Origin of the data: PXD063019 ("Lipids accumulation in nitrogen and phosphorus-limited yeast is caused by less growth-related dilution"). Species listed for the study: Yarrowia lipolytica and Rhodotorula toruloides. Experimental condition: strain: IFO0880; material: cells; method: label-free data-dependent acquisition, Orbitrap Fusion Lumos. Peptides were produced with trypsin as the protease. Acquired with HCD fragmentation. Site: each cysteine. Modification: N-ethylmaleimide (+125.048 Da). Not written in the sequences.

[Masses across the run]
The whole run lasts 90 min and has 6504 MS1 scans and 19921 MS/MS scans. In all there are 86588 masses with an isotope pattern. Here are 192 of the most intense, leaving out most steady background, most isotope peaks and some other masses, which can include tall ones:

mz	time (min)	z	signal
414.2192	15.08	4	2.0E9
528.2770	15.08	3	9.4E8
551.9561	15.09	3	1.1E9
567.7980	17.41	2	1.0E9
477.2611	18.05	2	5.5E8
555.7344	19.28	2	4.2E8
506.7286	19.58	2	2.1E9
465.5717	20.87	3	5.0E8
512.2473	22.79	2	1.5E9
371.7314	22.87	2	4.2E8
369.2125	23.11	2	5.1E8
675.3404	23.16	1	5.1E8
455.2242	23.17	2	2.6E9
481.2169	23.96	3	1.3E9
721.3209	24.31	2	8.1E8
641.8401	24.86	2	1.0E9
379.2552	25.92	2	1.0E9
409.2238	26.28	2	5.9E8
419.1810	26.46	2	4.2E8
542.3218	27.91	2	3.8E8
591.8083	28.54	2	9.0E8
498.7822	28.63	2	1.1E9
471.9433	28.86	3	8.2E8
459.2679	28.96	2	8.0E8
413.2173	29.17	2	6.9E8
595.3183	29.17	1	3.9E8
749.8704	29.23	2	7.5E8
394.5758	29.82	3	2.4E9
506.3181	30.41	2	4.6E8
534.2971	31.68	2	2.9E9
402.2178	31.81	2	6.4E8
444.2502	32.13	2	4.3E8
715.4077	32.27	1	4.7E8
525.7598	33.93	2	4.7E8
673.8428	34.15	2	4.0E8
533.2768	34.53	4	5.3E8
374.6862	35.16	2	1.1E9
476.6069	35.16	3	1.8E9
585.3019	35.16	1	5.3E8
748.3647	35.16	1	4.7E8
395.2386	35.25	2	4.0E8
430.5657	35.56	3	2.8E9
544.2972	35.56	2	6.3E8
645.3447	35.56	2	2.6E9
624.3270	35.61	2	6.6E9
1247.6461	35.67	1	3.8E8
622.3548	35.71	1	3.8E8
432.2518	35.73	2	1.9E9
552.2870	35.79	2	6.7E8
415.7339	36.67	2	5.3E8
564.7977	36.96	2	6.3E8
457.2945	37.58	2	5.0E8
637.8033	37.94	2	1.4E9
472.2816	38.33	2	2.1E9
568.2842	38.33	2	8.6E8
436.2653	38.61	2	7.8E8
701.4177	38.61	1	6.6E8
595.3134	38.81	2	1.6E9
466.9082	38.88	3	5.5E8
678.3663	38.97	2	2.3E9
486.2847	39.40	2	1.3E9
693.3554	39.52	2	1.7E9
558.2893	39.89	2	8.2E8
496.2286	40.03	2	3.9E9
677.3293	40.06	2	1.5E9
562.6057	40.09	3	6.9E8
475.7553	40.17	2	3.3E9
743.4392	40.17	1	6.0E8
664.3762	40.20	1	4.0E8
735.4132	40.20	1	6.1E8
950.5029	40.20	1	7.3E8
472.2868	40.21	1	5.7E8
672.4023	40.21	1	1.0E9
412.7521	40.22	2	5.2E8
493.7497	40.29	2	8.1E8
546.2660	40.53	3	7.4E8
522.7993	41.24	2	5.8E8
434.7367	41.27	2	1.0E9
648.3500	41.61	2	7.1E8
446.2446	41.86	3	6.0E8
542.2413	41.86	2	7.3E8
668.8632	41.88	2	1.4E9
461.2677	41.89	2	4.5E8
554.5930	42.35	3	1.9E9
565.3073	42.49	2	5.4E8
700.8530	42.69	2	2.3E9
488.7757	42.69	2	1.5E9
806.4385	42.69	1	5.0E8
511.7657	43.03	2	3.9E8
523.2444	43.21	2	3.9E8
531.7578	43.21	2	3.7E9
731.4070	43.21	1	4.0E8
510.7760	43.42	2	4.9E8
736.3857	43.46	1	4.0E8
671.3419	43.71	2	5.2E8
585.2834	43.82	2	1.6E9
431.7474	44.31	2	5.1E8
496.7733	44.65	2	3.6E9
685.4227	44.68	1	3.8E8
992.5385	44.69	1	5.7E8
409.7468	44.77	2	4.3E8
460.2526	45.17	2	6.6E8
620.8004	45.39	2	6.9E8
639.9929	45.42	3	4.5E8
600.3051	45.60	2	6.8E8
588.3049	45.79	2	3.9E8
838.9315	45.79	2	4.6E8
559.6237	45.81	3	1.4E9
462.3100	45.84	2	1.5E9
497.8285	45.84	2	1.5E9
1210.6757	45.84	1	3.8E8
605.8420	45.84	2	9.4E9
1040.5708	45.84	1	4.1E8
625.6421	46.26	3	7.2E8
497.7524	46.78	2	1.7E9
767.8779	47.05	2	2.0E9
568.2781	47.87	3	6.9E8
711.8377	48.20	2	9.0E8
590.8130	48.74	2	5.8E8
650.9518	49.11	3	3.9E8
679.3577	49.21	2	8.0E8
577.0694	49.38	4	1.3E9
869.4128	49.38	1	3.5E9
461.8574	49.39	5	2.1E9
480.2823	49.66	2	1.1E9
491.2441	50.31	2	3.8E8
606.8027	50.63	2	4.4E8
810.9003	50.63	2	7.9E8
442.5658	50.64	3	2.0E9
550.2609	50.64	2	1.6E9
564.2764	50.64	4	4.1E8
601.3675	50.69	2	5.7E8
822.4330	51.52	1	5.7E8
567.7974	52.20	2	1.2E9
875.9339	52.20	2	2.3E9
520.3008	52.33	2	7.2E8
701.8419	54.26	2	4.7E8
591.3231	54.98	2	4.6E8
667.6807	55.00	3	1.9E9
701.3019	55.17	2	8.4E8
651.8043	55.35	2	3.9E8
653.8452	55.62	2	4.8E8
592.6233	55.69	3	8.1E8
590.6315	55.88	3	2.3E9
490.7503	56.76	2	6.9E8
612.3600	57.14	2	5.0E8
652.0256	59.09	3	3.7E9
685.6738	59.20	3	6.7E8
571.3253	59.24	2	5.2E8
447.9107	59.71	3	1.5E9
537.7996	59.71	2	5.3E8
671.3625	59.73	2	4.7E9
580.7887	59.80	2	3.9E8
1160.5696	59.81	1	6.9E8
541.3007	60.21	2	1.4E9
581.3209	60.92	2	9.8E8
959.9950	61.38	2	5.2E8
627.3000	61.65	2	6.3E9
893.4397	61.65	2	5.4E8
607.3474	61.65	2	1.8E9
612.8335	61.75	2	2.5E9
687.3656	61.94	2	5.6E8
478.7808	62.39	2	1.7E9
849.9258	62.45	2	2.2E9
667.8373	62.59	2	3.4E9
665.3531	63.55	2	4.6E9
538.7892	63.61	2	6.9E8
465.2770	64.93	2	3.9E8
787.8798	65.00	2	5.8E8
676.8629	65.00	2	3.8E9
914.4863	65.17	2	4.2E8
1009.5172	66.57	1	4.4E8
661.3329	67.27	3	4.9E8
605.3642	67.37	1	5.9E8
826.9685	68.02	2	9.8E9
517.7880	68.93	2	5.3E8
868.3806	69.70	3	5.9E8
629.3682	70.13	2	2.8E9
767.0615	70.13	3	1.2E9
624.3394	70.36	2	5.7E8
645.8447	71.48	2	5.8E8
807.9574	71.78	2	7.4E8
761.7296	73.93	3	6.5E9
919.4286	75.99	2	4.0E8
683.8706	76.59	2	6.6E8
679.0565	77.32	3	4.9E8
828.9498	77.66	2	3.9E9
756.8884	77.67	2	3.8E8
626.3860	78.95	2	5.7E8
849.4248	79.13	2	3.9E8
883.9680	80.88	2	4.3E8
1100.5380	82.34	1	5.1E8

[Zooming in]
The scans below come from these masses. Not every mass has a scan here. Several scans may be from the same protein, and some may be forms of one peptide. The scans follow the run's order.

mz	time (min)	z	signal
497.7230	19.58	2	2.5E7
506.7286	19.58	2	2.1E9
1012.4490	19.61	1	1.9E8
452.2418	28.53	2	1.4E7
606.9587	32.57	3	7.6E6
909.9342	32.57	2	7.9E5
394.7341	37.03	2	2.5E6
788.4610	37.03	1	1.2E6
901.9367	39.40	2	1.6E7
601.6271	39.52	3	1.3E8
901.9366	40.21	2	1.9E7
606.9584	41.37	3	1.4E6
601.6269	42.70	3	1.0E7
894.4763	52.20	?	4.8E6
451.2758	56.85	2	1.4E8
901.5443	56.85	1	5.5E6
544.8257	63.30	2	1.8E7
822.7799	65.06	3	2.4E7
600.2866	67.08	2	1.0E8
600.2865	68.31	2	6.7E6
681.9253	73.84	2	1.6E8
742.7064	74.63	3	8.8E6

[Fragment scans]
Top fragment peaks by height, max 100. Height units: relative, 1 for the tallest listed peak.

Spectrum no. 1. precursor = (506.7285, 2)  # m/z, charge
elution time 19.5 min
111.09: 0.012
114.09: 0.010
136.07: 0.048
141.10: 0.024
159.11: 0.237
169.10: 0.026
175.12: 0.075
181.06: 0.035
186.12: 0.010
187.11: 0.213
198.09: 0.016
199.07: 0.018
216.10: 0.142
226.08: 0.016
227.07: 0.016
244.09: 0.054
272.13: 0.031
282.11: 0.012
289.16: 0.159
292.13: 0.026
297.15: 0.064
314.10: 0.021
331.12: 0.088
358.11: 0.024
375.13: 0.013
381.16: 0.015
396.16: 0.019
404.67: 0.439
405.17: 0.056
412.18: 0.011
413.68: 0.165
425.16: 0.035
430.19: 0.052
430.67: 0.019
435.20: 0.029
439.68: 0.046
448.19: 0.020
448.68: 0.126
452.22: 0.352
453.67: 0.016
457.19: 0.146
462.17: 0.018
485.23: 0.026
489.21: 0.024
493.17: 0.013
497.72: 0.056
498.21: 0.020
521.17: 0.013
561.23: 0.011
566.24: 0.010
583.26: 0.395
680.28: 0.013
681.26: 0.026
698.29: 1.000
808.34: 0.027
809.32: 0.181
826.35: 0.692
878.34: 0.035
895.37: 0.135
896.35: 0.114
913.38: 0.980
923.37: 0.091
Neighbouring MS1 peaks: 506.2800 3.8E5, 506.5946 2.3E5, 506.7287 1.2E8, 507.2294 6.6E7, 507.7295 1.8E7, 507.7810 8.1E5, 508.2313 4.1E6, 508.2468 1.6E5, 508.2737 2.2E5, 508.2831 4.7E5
Rank 1: VSQDMYNR
Est. probability: 0.99
Peak identities:
  136.07 imm(Y)
  159.11 a2
  169.10 b2-H2O
  175.12 y1
  187.11 b2
  198.09 int. SQ-H2O
  216.10 int. SQ
  244.09 int. QD
  272.13 y2-NH3
  289.16 y2
  292.13 y4^2
  297.15 b3-H2O
  331.12 int. SQD
  375.13 int. QDM
  404.67 y6-H2O^2
  405.17 y6-NH3^2
  412.18 b4-H2O
  413.68 y6^2
  430.19 b4
  435.20 y3-NH3
  448.19 y7-H2O^2
  448.68 y7-NH3^2
  452.22 y3
  457.19 y7^2
  497.72 parent-H2O^2
  498.21 parent-NH3^2
  561.23 b5
  566.24 y4-NH3
  583.26 y4
  680.28 y5-H2O
  681.26 y5-NH3
  698.29 y5
  808.34 y6-H2O
  809.32 y6-NH3
  826.35 y6
  895.37 y7-H2O
  896.35 y7-NH3
  913.38 y7

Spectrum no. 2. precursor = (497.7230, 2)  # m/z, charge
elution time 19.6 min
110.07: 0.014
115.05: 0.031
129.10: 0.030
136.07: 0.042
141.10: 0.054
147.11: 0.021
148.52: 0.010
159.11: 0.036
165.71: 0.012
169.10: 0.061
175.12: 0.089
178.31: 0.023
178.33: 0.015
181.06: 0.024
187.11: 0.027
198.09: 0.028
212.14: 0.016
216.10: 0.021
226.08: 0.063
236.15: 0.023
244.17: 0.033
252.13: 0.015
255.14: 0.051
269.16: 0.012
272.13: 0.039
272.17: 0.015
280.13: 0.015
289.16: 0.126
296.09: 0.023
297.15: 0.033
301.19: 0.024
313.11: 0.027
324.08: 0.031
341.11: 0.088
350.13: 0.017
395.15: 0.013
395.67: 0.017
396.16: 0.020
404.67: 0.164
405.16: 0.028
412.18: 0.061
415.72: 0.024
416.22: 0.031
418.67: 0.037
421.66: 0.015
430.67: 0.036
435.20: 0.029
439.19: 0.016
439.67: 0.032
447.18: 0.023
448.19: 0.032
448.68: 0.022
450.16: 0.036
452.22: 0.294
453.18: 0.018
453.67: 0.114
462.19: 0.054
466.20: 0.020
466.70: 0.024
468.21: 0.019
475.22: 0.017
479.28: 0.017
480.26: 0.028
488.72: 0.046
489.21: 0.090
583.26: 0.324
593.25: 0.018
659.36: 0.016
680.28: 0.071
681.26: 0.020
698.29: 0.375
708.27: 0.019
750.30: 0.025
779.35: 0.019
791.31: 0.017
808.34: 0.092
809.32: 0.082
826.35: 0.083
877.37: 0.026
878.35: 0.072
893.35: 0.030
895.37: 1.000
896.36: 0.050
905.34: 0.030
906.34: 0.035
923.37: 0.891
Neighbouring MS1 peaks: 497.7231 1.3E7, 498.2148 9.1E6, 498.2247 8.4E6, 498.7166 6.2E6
Against scan 1, this peptide measures about 18.01 Da lighter. Shared peaks include scan 1's y1, y2, y3, y4, y5 and y6. Moved by the same mass, divided by the ion's charge: scan 1's b2 to 169.10, b4 to 412.18, y7 to 895.37, y7^2 to 448.19.
Rank 1: VS[Dehydrated]QDMYNR
Est. probability: 0.90
Peak identities:
  136.07 imm(Y)
  141.10 a2
  169.10 b2
  175.12 y1
  198.09 int. S[Dehydrated]Q
  269.16 a3
  272.13 y2-NH3
  280.13 b3-NH3
  289.16 y2
  297.15 b3
  313.11 int. S[Dehydrated]QD
  395.15 b4-NH3
  404.67 y6-H2O^2
  405.16 y6-NH3^2
  412.18 b4
  435.20 y3-NH3
  439.19 y7-H2O^2
  439.67 y7-NH3^2
  448.19 y7^2
  452.22 y3
  488.72 parent-H2O^2
  489.21 parent-NH3^2
  583.26 y4
  680.28 y5-H2O
  681.26 y5-NH3
  698.29 y5
  808.34 y6-H2O
  809.32 y6-NH3
  826.35 y6
  877.37 y7-H2O
  878.35 y7-NH3
  895.37 y7

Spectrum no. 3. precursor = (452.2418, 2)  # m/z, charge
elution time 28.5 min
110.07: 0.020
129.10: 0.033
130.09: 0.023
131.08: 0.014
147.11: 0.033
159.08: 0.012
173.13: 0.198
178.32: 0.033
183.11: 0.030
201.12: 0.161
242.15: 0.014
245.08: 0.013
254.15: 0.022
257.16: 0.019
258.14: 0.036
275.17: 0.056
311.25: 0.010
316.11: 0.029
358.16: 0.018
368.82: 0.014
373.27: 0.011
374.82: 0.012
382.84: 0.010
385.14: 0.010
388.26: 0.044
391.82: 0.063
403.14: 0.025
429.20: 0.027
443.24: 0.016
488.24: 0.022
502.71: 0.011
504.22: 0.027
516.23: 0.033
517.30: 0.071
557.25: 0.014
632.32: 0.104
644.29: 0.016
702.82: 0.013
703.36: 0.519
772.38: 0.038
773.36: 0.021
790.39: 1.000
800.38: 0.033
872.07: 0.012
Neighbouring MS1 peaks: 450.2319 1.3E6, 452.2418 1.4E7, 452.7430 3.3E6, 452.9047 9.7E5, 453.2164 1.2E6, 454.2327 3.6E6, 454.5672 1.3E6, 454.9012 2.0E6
Rank 1: ISADELQK
Est. probability: 0.99
Peak identities:
  129.10 y1-H2O
  130.09 y1-NH3
  131.08 int. SA-CO
  147.11 y1
  159.08 int. SA
  173.13 a2
  183.11 b2-H2O
  201.12 b2
  242.15 int. LQ
  245.08 int. DE
  254.15 b3-H2O
  257.16 y2-H2O
  258.14 y2-NH3
  275.17 y2
  316.11 int. ADE
  358.16 int. DEL
  388.26 y3
  403.14 int. SADE
  429.20 int. ADEL
  443.24 parent-H2O^2
  488.24 a5
  516.23 b5
  517.30 y4
  632.32 y5
  703.36 y6
  772.38 y7-H2O
  773.36 y7-NH3
  790.39 y7

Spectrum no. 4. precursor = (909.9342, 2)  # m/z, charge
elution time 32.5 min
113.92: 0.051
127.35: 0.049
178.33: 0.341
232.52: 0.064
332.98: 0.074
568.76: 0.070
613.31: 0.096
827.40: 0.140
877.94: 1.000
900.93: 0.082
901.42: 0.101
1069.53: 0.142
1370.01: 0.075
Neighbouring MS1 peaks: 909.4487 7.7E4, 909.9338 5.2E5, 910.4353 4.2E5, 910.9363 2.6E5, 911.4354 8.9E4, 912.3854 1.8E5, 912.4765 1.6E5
Rank 1: GRQVGDVDLEAQEM[Oxidation]QK
Est. probability: 0.60
Peak identities:
  613.31 b6
  827.40 b8
  877.94 parent-CH4SO^2
  900.93 parent-H2O^2
  901.42 parent-NH3^2
  1069.53 b10

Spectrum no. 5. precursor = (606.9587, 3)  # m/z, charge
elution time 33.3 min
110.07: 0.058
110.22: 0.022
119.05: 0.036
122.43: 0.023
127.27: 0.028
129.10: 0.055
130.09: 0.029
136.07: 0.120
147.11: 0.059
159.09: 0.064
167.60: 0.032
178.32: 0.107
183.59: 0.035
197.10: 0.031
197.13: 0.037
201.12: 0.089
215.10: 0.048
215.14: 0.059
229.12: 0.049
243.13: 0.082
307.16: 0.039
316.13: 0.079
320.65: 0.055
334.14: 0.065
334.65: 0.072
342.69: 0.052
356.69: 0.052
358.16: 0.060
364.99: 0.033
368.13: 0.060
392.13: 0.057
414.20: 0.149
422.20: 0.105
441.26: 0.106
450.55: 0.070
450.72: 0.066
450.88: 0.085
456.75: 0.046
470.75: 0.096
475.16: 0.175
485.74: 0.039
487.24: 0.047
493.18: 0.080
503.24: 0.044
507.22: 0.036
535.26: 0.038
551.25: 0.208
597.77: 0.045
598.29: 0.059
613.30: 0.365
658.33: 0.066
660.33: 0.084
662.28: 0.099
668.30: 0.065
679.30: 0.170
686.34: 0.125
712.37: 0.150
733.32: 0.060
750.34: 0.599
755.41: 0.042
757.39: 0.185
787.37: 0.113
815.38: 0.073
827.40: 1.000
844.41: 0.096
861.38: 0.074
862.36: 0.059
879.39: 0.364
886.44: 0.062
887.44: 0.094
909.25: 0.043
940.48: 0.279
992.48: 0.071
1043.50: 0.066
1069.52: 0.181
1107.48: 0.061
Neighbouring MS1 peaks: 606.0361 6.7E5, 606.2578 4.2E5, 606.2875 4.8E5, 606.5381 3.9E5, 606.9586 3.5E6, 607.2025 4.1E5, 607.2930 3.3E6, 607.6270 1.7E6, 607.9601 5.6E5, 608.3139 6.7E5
Rank 1: GRQVGDVDLEAQEM[Oxidation]QK
Est. probability: 0.99
Peak identities:
  129.10 y1-H2O
  130.09 y1-NH3
  147.11 y1
  197.10 b2-NH3
  201.12 int. DL-CO
  215.10 int. DV
  215.14 int. LE-CO
  229.12 int. DL
  243.13 int. LE
  307.16 b6^2
  356.69 b7^2
  358.16 int. DLE
  414.20 b8^2
  422.20 y3
  441.26 b4
  470.75 b9^2
  535.26 b10^2
  551.25 y4
  613.30 b6
  662.28 y5-NH3
  679.30 y5
  686.34 y6-CH4SO
  712.37 b7
  733.32 y6-NH3
  750.34 y6
  815.38 y7-CH4SO
  827.40 b8
  861.38 y7-H2O
  862.36 y7-NH3
  879.39 y7
  940.48 b9
  992.48 y8
  1043.50 y9-CH4SO
  1069.52 b10
  1107.48 y9

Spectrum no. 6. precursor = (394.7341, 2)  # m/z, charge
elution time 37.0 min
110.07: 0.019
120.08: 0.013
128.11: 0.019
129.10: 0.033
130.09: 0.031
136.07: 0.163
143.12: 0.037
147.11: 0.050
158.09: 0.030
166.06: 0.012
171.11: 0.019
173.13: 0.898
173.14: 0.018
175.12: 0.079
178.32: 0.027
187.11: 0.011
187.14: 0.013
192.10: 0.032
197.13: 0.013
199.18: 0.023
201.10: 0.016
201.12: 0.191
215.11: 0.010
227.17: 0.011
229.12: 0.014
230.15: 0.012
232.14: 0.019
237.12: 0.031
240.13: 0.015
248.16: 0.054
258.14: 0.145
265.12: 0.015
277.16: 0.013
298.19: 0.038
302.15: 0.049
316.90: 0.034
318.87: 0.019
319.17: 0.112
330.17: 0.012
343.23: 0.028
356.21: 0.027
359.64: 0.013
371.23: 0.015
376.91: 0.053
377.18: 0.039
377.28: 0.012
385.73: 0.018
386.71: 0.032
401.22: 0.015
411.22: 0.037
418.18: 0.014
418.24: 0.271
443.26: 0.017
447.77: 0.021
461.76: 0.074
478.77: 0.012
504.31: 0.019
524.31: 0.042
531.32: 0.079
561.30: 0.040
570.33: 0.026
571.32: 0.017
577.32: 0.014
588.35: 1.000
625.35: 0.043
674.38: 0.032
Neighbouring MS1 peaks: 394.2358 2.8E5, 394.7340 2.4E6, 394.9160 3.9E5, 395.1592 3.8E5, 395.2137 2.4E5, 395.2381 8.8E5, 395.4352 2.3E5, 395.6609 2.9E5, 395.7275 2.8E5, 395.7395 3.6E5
Rank 1: SLGLVSGR
Est. probability: 0.99
Peak identities:
  143.12 int. LG-CO
  158.09 y1-NH3
  171.11 int. LG
  173.13 a2
  175.12 y1
  187.11 int. VS
  201.12 b2
  215.11 y2-NH3
  230.15 a3
  232.14 y2
  240.13 b3-H2O
  258.14 b3
  302.15 y3-NH3
  319.17 y3
  343.23 a4
  371.23 b4
  385.73 parent-H2O^2
  401.22 y4-NH3
  418.24 y4
  531.32 y5
  570.33 y6-H2O
  571.32 y6-NH3
  588.35 y6

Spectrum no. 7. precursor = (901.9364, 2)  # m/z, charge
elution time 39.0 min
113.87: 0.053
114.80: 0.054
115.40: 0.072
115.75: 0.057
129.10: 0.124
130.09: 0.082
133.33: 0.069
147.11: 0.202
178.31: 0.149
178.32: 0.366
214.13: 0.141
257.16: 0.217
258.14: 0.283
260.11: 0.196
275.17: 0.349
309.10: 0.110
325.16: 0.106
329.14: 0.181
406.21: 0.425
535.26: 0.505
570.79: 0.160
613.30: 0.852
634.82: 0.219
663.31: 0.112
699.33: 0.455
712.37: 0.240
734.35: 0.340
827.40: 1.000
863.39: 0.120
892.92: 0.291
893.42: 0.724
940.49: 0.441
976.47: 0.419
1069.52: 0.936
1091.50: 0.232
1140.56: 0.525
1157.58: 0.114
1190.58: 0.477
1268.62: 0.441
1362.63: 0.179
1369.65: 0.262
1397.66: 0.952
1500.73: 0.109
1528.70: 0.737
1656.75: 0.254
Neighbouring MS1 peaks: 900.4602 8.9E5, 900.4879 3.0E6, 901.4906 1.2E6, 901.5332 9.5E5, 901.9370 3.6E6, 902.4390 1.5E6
Compared with scan 5, this peptide measures about 16.00 Da lighter. Recurring here: that scan's b6, b7, b8, b9, b10 and y1. Moved by the same mass: that scan's y3 to 406.21, y4 to 535.26, y5 to 663.31, y6 to 734.35, y7 to 863.39.
Rank 1: GRQVGDVDLEAQEMQK
Est. probability: 0.99
Peak identities:
  129.10 y1-H2O
  130.09 y1-NH3
  147.11 y1
  214.13 b2
  257.16 y2-H2O
  258.14 y2-NH3
  260.11 int. MQ
  275.17 y2
  325.16 b3-NH3
  329.14 int. EAQ
  406.21 y3
  535.26 y4
  570.79 b11^2
  613.30 b6
  634.82 b12^2
  663.31 y5
  699.33 b13^2
  712.37 b7
  734.35 y6
  827.40 b8
  863.39 y7
  892.92 parent-H2O^2
  893.42 parent-NH3^2
  940.49 b9
  976.47 y8
  1069.52 b10
  1091.50 y9
  1140.56 b11
  1190.58 y10
  1268.62 b12
  1362.63 y12
  1397.66 b13
  1528.70 b14
  1656.75 b15

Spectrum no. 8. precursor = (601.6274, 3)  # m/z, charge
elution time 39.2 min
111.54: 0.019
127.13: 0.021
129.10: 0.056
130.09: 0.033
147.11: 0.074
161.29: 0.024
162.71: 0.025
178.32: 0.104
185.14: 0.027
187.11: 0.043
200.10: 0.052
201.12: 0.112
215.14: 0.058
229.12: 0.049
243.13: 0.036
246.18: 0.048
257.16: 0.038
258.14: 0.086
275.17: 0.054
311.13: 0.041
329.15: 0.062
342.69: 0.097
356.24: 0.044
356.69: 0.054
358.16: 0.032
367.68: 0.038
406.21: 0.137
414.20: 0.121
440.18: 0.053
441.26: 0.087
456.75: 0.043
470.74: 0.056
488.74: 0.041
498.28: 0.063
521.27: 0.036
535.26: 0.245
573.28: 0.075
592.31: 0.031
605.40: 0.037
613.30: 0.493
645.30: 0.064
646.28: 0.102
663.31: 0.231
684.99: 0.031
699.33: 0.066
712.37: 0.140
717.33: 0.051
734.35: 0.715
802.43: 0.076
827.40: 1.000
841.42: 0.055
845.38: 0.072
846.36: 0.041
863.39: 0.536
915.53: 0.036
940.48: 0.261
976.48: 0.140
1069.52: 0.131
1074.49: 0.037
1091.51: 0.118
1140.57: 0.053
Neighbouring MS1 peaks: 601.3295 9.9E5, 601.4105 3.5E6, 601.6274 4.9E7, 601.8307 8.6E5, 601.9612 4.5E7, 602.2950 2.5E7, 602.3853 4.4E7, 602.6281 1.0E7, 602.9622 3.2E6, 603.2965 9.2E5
The same neutral mass as scan 7, at another charge and at about the same time. Shared peaks include scan 7's y2, y3, y4, y5, y6, y7, y8 and y9.
Rank 1: GRQVGDVDLEAQEMQK
Est. probability: 0.99
Peak identities:
  129.10 y1-H2O
  130.09 y1-NH3
  147.11 y1
  200.10 int. AQ
  201.12 int. DL-CO
  229.12 int. DL
  257.16 y2-H2O
  258.14 y2-NH3
  275.17 y2
  311.13 int. EAQ-H2O
  329.15 int. EAQ
  356.69 b7^2
  358.16 int. DLE
  367.68 y6^2
  406.21 y3
  414.20 b8^2
  441.26 b4
  470.74 b9^2
  488.74 y8^2
  498.28 b5
  535.26 y4
  613.30 b6
  645.30 y5-H2O
  646.28 y5-NH3
  663.31 y5
  699.33 b13^2
  712.37 b7
  717.33 y6-NH3
  734.35 y6
  827.40 b8
  845.38 y7-H2O
  846.36 y7-NH3
  863.39 y7
  940.48 b9
  976.48 y8
  1069.52 b10
  1074.49 y9-NH3
  1091.51 y9
  1140.57 b11

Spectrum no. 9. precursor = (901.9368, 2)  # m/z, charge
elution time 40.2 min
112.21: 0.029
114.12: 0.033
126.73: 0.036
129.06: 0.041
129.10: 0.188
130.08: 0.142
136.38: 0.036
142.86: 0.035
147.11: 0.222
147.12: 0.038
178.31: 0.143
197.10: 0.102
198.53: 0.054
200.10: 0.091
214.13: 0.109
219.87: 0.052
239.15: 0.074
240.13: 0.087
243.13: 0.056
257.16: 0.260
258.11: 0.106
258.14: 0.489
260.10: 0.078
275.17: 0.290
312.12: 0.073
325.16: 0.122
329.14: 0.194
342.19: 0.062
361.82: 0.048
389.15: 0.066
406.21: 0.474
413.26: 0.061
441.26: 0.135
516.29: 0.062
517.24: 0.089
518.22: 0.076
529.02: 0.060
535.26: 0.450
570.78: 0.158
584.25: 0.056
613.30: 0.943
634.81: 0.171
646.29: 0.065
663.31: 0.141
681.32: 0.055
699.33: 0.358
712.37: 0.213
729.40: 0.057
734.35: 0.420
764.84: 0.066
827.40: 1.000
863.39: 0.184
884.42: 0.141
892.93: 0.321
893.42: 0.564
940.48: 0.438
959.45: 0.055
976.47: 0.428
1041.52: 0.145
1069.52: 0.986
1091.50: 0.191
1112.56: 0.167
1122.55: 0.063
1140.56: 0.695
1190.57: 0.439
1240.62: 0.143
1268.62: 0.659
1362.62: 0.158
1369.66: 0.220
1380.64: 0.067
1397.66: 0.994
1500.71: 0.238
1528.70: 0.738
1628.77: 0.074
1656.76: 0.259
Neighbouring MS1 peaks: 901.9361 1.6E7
The same precursor as scan 7. Recurring here: that scan's y3, y5, y6, y7, y8, y9, y10 and y12.
Rank 1: GRQVGDVDLEAQEMQK
Est. probability: 0.99
Peak identities:
  129.10 y1-H2O
  130.08 y1-NH3
  147.11 y1
  197.10 b2-NH3
  200.10 int. AQ
  214.13 b2
  243.13 int. LE
  257.16 y2-H2O
  258.11 int. QE
  258.14 y2-NH3
  260.10 int. MQ
  275.17 y2
  325.16 b3-NH3
  329.14 int. EAQ
  342.19 b3
  389.15 int. QEM
  406.21 y3
  413.26 a4
  441.26 b4
  517.24 y4-H2O
  570.78 b11^2
  613.30 b6
  634.81 b12^2
  663.31 y5
  699.33 b13^2
  712.37 b7
  734.35 y6
  827.40 b8
  863.39 y7
  892.93 parent-H2O^2
  893.42 parent-NH3^2
  940.48 b9
  959.45 y8-NH3
  976.47 y8
  1069.52 b10
  1091.50 y9
  1112.56 a11
  1122.55 b11-H2O
  1140.56 b11
  1190.57 y10
  1240.62 a12
  1268.62 b12
  1362.62 y12
  1369.66 a13
  1380.64 b13-NH3
  1397.66 b13
  1500.71 a14
  1528.70 b14
  1628.77 a15
  1656.76 b15

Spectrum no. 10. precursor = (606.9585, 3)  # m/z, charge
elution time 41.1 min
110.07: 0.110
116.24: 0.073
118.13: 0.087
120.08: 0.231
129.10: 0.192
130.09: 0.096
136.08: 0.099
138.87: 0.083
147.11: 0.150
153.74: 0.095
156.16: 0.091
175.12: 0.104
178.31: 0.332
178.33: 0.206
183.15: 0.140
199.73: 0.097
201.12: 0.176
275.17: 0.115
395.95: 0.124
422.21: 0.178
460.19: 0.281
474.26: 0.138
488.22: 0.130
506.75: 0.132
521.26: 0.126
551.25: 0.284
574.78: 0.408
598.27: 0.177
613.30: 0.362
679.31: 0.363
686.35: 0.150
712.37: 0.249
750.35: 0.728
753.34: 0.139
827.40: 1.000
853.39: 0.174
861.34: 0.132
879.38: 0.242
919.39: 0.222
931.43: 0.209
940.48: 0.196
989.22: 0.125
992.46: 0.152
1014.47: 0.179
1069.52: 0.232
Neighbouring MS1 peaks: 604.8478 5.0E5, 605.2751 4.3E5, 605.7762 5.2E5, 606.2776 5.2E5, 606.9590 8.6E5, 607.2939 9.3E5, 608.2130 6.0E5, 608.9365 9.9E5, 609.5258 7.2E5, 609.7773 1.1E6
Same precursor as scan 5, but 8 min later. The peaks in common include that scan's b10, y1, y3, y4, y5, y6, y7 and y8.
Rank 1: GRQVGDVDLEAQEM[Oxidation]QK
Est. probability: 0.99
Peak identities:
  129.10 y1-H2O
  130.09 y1-NH3
  147.11 y1
  275.17 y2
  422.21 y3
  488.22 y8-NH3^2
  551.25 y4
  613.30 b6
  679.31 y5
  686.35 y6-CH4SO
  712.37 b7
  750.35 y6
  827.40 b8
  879.38 y7
  940.48 b9
  992.46 y8
  1069.52 b10

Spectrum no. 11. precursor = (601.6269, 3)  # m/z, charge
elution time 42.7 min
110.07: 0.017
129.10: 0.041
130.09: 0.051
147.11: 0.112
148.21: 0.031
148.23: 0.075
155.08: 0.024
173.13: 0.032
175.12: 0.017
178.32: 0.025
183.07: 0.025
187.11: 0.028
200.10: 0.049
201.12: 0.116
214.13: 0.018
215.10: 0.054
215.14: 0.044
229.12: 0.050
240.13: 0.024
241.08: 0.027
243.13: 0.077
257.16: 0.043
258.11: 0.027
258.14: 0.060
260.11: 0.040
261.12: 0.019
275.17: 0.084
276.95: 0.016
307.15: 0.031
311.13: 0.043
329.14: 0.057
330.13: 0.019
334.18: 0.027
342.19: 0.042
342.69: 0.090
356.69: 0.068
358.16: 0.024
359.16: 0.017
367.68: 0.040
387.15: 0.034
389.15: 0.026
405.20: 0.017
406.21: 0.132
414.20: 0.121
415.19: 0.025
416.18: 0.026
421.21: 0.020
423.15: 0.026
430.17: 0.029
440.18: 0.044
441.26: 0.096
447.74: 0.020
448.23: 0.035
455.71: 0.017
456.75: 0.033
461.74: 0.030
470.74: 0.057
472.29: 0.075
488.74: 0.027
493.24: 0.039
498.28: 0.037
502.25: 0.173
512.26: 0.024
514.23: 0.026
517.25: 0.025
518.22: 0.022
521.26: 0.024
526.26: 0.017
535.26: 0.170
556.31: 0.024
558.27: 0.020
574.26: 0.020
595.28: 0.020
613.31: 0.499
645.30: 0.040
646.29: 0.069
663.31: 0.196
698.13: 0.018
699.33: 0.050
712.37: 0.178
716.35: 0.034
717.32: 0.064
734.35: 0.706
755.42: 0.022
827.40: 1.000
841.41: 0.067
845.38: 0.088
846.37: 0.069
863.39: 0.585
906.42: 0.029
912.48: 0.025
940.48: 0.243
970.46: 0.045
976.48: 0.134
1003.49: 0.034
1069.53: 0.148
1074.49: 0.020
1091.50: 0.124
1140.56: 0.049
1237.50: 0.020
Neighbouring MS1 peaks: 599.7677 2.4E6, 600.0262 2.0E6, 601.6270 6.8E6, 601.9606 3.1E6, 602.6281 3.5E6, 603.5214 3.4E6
Same neutral mass as scan 9, in a different charge state, but 2 min later. The peaks in common include that scan's y1, y2, y3, y5, y6, y7, y8 and y9.
Rank 1: GRQVGDVDLEAQEMQK
Est. probability: 0.99
Peak identities:
  129.10 y1-H2O
  130.09 y1-NH3
  147.11 y1
  187.11 int. DV-CO
  200.10 int. AQ
  201.12 int. DL-CO
  214.13 b2
  215.10 int. DV
  215.14 int. LE-CO
  229.12 int. DL
  243.13 int. LE
  257.16 y2-H2O
  258.14 y2-NH3
  260.11 int. MQ
  275.17 y2
  307.15 b6^2
  311.13 int. EAQ-H2O
  329.14 int. EAQ
  330.13 int. DVD
  342.19 b3
  356.69 b7^2
  359.16 y6-NH3^2
  367.68 y6^2
  387.15 int. GDVD
  389.15 int. QEM
  405.20 b8-H2O^2
  406.21 y3
  414.20 b8^2
  441.26 b4
  461.74 b9-H2O^2
  470.74 b9^2
  488.74 y8^2
  498.28 b5
  518.22 y4-NH3
  526.26 b10-H2O^2
  535.26 y4
  613.31 b6
  645.30 y5-H2O
  646.29 y5-NH3
  663.31 y5
  712.37 b7
  717.32 y6-NH3
  734.35 y6
  827.40 b8
  845.38 y7-H2O
  846.37 y7-NH3
  863.39 y7
  940.48 b9
  976.48 y8
  1069.53 b10
  1091.50 y9
  1140.56 b11

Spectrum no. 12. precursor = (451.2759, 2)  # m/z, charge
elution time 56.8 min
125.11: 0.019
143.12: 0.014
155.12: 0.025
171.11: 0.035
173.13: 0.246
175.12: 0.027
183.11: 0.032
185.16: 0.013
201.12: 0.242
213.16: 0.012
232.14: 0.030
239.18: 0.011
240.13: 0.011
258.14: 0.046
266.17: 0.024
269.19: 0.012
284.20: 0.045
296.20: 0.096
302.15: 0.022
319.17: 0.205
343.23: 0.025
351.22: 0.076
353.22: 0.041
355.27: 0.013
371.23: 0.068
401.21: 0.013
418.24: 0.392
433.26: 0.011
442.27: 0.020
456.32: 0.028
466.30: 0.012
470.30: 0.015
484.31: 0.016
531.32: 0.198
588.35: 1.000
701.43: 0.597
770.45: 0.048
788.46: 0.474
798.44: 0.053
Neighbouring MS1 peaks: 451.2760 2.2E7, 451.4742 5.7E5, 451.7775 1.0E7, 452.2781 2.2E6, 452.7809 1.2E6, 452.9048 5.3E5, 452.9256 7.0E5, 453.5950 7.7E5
Compared with scan 6, the neutral mass is about 113.08 Da heavier. Recurring here: that scan's y1, y2, y3, y4, y5 and y6. Shifted by that mass: scan 6's b3 to 371.23 (b4 here), b4 to 484.31 (b5 here).
Rank 1: LSLGLVSGR
Est. probability: 0.99
Peak identities:
  143.12 int. LG-CO
  171.11 int. LG
  173.13 a2
  175.12 y1
  183.11 b2-H2O
  185.16 int. LV-CO
  201.12 b2
  213.16 int. LV
  232.14 y2
  240.13 int. SLG-H2O
  258.14 int. SLG
  266.17 y5^2
  284.20 int. LGL
  296.20 b3-H2O
  302.15 y3-NH3
  319.17 y3
  343.23 a4
  351.22 y7^2
  353.22 b4-H2O
  371.23 b4
  401.21 y4-NH3
  418.24 y4
  442.27 parent-H2O^2
  456.32 a5
  466.30 b5-H2O
  484.31 b5
  531.32 y5
  588.35 y6
  701.43 y7
  770.45 y8-H2O
  788.46 y8

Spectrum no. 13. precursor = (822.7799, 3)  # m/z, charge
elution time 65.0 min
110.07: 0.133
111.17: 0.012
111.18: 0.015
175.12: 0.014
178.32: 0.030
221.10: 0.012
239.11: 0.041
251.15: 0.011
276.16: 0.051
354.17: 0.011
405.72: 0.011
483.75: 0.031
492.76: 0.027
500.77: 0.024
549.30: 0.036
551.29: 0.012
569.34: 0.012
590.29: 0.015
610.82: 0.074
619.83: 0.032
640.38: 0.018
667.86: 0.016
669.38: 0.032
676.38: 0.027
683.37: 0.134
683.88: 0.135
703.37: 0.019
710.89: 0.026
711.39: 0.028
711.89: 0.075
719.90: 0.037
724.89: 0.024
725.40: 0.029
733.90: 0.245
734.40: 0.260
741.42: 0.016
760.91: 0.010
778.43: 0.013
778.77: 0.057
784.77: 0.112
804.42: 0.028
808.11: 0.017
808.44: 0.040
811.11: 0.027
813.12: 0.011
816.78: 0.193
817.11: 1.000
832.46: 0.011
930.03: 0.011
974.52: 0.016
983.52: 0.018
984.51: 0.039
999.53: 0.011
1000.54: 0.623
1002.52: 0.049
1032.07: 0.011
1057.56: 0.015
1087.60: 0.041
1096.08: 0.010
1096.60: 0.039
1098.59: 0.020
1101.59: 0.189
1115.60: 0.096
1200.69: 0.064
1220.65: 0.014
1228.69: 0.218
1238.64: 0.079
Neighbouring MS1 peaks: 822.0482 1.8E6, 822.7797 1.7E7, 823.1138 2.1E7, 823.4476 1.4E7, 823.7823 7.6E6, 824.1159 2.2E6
Rank 1: DRVVVATSSSLLHTPVTLANETR
Est. probability: 0.99
Peak identities:
  110.07 imm(H)
  175.12 y1
  221.10 int. HT-H2O
  239.11 int. HT
  251.15 int. LH
  276.16 y2
  354.17 b3-NH3
  405.72 b8-H2O^2
  492.76 b10-H2O^2
  500.77 y9^2
  549.30 b11-H2O^2
  551.29 y10^2
  569.34 b5
  590.29 y5
  610.82 y11-H2O^2
  619.83 y11^2
  640.38 b6
  667.86 y12-NH3^2
  676.38 y12^2
  683.37 b13^2
  683.88 b13^2 iso1
  703.37 y6
  724.89 b14-H2O^2
  725.40 b14-NH3^2
  733.90 b14^2
  734.40 b14^2 iso1
  741.42 b7
  804.42 y7
  816.78 parent-H2O^3
  817.11 parent-NH3^3
  930.03 b18-H2O^2
  974.52 a10
  983.52 y9-NH3
  984.51 b10-H2O
  1000.54 y9
  1002.52 b10
  1087.60 a11
  1096.08 b21^2
  1098.59 b11-NH3
  1101.59 y10
  1115.60 b11
  1200.69 a12
  1220.65 y11-H2O
  1228.69 b12
  1238.64 y11

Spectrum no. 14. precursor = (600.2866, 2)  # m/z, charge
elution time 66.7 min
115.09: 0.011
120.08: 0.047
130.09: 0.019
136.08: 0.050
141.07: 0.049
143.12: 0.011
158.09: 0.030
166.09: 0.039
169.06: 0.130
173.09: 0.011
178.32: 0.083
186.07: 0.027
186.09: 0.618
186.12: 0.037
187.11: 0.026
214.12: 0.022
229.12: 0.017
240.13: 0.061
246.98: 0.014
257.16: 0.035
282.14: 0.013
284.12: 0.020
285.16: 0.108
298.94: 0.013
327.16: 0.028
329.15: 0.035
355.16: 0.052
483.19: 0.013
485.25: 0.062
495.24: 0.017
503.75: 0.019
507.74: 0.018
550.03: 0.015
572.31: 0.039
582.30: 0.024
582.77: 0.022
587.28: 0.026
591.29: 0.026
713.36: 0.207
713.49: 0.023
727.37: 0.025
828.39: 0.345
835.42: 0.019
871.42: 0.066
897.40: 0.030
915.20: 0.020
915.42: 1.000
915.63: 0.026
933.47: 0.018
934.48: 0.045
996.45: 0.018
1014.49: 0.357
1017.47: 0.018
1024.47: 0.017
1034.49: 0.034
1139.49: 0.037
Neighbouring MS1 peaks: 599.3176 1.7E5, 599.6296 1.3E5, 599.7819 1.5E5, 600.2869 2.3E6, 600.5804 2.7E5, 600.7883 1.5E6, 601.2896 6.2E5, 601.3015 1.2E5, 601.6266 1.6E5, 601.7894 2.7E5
Rank 1: ANVSDLDRYF
Est. probability: 0.99
Peak identities:
  120.08 imm(F)
  136.08 imm(Y)
  158.09 a2
  166.09 y1
  169.06 b2-NH3
  186.09 b2
  186.12 int. NV-CO
  187.11 int. VS
  214.12 int. NV
  229.12 int. DL
  257.16 a3
  285.16 b3
  329.15 y2
  355.16 b4-NH3
  485.25 y3
  507.74 y8^2
  713.36 y5
  828.39 y6
  871.42 b8
  897.40 y7-H2O
  915.42 y7
  1014.49 y8
  1034.49 b9

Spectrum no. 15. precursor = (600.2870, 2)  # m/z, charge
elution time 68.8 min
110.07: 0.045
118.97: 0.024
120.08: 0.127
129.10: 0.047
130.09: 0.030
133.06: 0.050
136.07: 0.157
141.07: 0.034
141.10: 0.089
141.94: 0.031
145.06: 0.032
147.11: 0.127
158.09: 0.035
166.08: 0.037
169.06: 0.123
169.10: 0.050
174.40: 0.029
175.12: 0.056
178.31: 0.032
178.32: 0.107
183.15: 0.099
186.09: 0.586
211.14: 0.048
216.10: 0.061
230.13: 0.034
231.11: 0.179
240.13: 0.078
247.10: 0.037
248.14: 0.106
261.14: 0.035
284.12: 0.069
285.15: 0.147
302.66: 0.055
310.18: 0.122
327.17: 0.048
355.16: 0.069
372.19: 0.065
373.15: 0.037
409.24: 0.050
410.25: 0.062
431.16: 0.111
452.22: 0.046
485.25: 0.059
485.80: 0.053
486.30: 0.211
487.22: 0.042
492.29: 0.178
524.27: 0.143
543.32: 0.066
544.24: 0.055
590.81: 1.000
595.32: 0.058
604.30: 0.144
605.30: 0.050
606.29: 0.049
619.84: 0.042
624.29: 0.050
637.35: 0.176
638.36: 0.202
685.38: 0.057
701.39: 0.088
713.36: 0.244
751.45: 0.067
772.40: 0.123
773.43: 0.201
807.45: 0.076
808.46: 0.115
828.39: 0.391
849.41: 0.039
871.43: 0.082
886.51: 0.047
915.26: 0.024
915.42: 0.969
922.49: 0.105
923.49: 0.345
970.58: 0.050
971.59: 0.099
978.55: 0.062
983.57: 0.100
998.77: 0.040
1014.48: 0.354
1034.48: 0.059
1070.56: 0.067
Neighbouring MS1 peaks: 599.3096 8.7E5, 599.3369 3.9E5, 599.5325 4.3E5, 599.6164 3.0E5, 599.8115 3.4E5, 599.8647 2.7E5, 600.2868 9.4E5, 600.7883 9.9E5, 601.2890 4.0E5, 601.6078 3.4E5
Same precursor as scan 14, but 2 min later. Recurring here: scan 14's b8, b9, y1, y3, y5, y6, y7 and y8.
Rank 1: ANVSDLDRYF
Est. probability: 0.99
Peak identities:
  120.08 imm(F)
  136.07 imm(Y)
  158.09 a2
  166.08 y1
  169.06 b2-NH3
  186.09 b2
  285.15 b3
  355.16 b4-NH3
  372.19 b4
  485.25 y3
  487.22 b5
  713.36 y5
  828.39 y6
  871.43 b8
  915.42 y7
  1014.48 y8
  1034.48 b9

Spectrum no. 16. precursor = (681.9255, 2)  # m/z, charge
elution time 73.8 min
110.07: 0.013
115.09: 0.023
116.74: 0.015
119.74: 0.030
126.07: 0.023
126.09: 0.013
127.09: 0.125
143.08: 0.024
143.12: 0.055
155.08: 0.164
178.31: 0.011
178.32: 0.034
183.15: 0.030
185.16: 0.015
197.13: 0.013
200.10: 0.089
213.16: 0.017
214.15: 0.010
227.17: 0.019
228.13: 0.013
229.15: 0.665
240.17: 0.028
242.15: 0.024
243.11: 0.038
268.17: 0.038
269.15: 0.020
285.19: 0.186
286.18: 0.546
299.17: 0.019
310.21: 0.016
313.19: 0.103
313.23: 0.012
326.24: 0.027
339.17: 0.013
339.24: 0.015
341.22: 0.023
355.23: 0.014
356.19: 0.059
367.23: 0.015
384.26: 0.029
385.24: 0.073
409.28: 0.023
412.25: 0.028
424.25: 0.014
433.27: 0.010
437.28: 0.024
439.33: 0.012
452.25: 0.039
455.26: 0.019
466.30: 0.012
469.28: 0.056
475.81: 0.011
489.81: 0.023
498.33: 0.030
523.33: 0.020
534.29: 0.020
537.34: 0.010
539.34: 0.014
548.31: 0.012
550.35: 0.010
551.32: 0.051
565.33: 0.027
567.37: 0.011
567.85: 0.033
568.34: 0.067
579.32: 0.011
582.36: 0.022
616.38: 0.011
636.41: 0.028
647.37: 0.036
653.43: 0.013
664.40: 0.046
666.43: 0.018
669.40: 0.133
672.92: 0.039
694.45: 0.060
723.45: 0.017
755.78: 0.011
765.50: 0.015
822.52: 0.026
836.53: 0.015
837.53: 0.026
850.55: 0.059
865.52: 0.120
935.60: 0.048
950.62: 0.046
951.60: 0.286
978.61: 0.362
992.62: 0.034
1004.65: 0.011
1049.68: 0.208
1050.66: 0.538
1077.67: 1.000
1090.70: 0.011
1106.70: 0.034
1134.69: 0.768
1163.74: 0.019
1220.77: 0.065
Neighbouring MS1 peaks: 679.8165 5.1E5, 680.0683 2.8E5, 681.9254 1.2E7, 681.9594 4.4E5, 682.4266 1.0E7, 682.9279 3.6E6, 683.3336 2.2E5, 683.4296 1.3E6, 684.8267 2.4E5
Rank 1: AAGIVTRPVLVGPI
Est. probability: 0.99
Peak identities:
  115.09 a2
  127.09 int. GP-CO
  143.08 b2
  155.08 int. GP
  185.16 int. IV-CO
  197.13 int. PV
  200.10 b3
  213.16 int. IV
  229.15 y2
  242.15 int. AGI
  268.17 y3-H2O
  285.19 a4
  286.18 y3
  310.21 int. PVL
  313.19 b4
  341.22 int. AGIV
  367.23 y4-H2O
  384.26 a5
  385.24 y4
  409.28 int. PVLV
  412.25 b5
  433.27 b9^2
  466.30 int. PVLVG
  489.81 b10^2
  498.33 y5
  539.34 b11^2
  567.85 b12^2
  616.38 b13^2
  669.40 b7
  672.92 parent-H2O^2
  694.45 y7
  837.53 a9
  850.55 y8
  865.52 b9
  950.62 a10
  951.60 y9
  978.61 b10
  1049.68 a11
  1050.66 y10
  1077.67 b11
  1106.70 a12
  1134.69 b12
  1220.77 y12

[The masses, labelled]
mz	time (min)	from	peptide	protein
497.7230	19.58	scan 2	VS[Dehydrated]QDMYNR	5-methyltetrahydropteroyltriglutamate--homocysteine S-methyltransferase (A0A2T0A131)
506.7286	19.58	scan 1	VSQDMYNR	5-methyltetrahydropteroyltriglutamate--homocysteine S-methyltransferase (A0A2T0A131)
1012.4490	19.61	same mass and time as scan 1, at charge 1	VSQDMYNR	5-methyltetrahydropteroyltriglutamate--homocysteine S-methyltransferase (A0A2T0A131)
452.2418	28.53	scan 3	ISADELQK	5-methyltetrahydropteroyltriglutamate--homocysteine S-methyltransferase (A0A2T0A131)
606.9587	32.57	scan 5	GRQVGDVDLEAQEM[Oxidation]QK	5-methyltetrahydropteroyltriglutamate--homocysteine S-methyltransferase (A0A2T0A131)
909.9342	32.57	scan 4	GRQVGDVDLEAQEM[Oxidation]QK (uncertain)	5-methyltetrahydropteroyltriglutamate--homocysteine S-methyltransferase (A0A2T0A131), if the peptide is right
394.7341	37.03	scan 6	SLGLVSGR	5-methyltetrahydropteroyltriglutamate--homocysteine S-methyltransferase (A0A2T0A131)
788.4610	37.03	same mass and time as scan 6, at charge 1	SLGLVSGR	5-methyltetrahydropteroyltriglutamate--homocysteine S-methyltransferase (A0A2T0A131)
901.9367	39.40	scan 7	GRQVGDVDLEAQEMQK	5-methyltetrahydropteroyltriglutamate--homocysteine S-methyltransferase (A0A2T0A131)
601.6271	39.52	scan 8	GRQVGDVDLEAQEMQK	5-methyltetrahydropteroyltriglutamate--homocysteine S-methyltransferase (A0A2T0A131)
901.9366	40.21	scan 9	GRQVGDVDLEAQEMQK	5-methyltetrahydropteroyltriglutamate--homocysteine S-methyltransferase (A0A2T0A131)
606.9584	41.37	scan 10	GRQVGDVDLEAQEM[Oxidation]QK	5-methyltetrahydropteroyltriglutamate--homocysteine S-methyltransferase (A0A2T0A131)
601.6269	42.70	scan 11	GRQVGDVDLEAQEMQK	5-methyltetrahydropteroyltriglutamate--homocysteine S-methyltransferase (A0A2T0A131)
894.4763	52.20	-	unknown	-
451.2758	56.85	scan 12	LSLGLVSGR	5-methyltetrahydropteroyltriglutamate--homocysteine S-methyltransferase (A0A2T0A131)
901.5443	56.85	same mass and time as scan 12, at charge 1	LSLGLVSGR	5-methyltetrahydropteroyltriglutamate--homocysteine S-methyltransferase (A0A2T0A131)
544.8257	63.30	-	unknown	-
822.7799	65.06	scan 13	DRVVVATSSSLLHTPVTLANETR	5-methyltetrahydropteroyltriglutamate--homocysteine S-methyltransferase (A0A2T0A131)
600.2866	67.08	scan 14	ANVSDLDRYF	5-methyltetrahydropteroyltriglutamate--homocysteine S-methyltransferase (A0A2T0A131)
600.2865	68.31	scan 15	ANVSDLDRYF	5-methyltetrahydropteroyltriglutamate--homocysteine S-methyltransferase (A0A2T0A131)
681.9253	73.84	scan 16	AAGIVTRPVLVGPI	5-methyltetrahydropteroyltriglutamate--homocysteine S-methyltransferase (A0A2T0A131)
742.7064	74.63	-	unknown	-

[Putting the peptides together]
- Scans 1, 2, 3, 5, 6, 7, 8, 9, 10, 11, 12, 13, 14, 15 and 16: 8 peptides of 5-methyltetrahydropteroyltriglutamate--homocysteine S-methyltransferase (AAT19DRAFT_9825, A0A2T0A131). These scans cover residues 30-37, 86-95, 100-115, 150-163, 293-301, 325-347 and 410-417 of its 767 residues. Scan 4 may belong here too.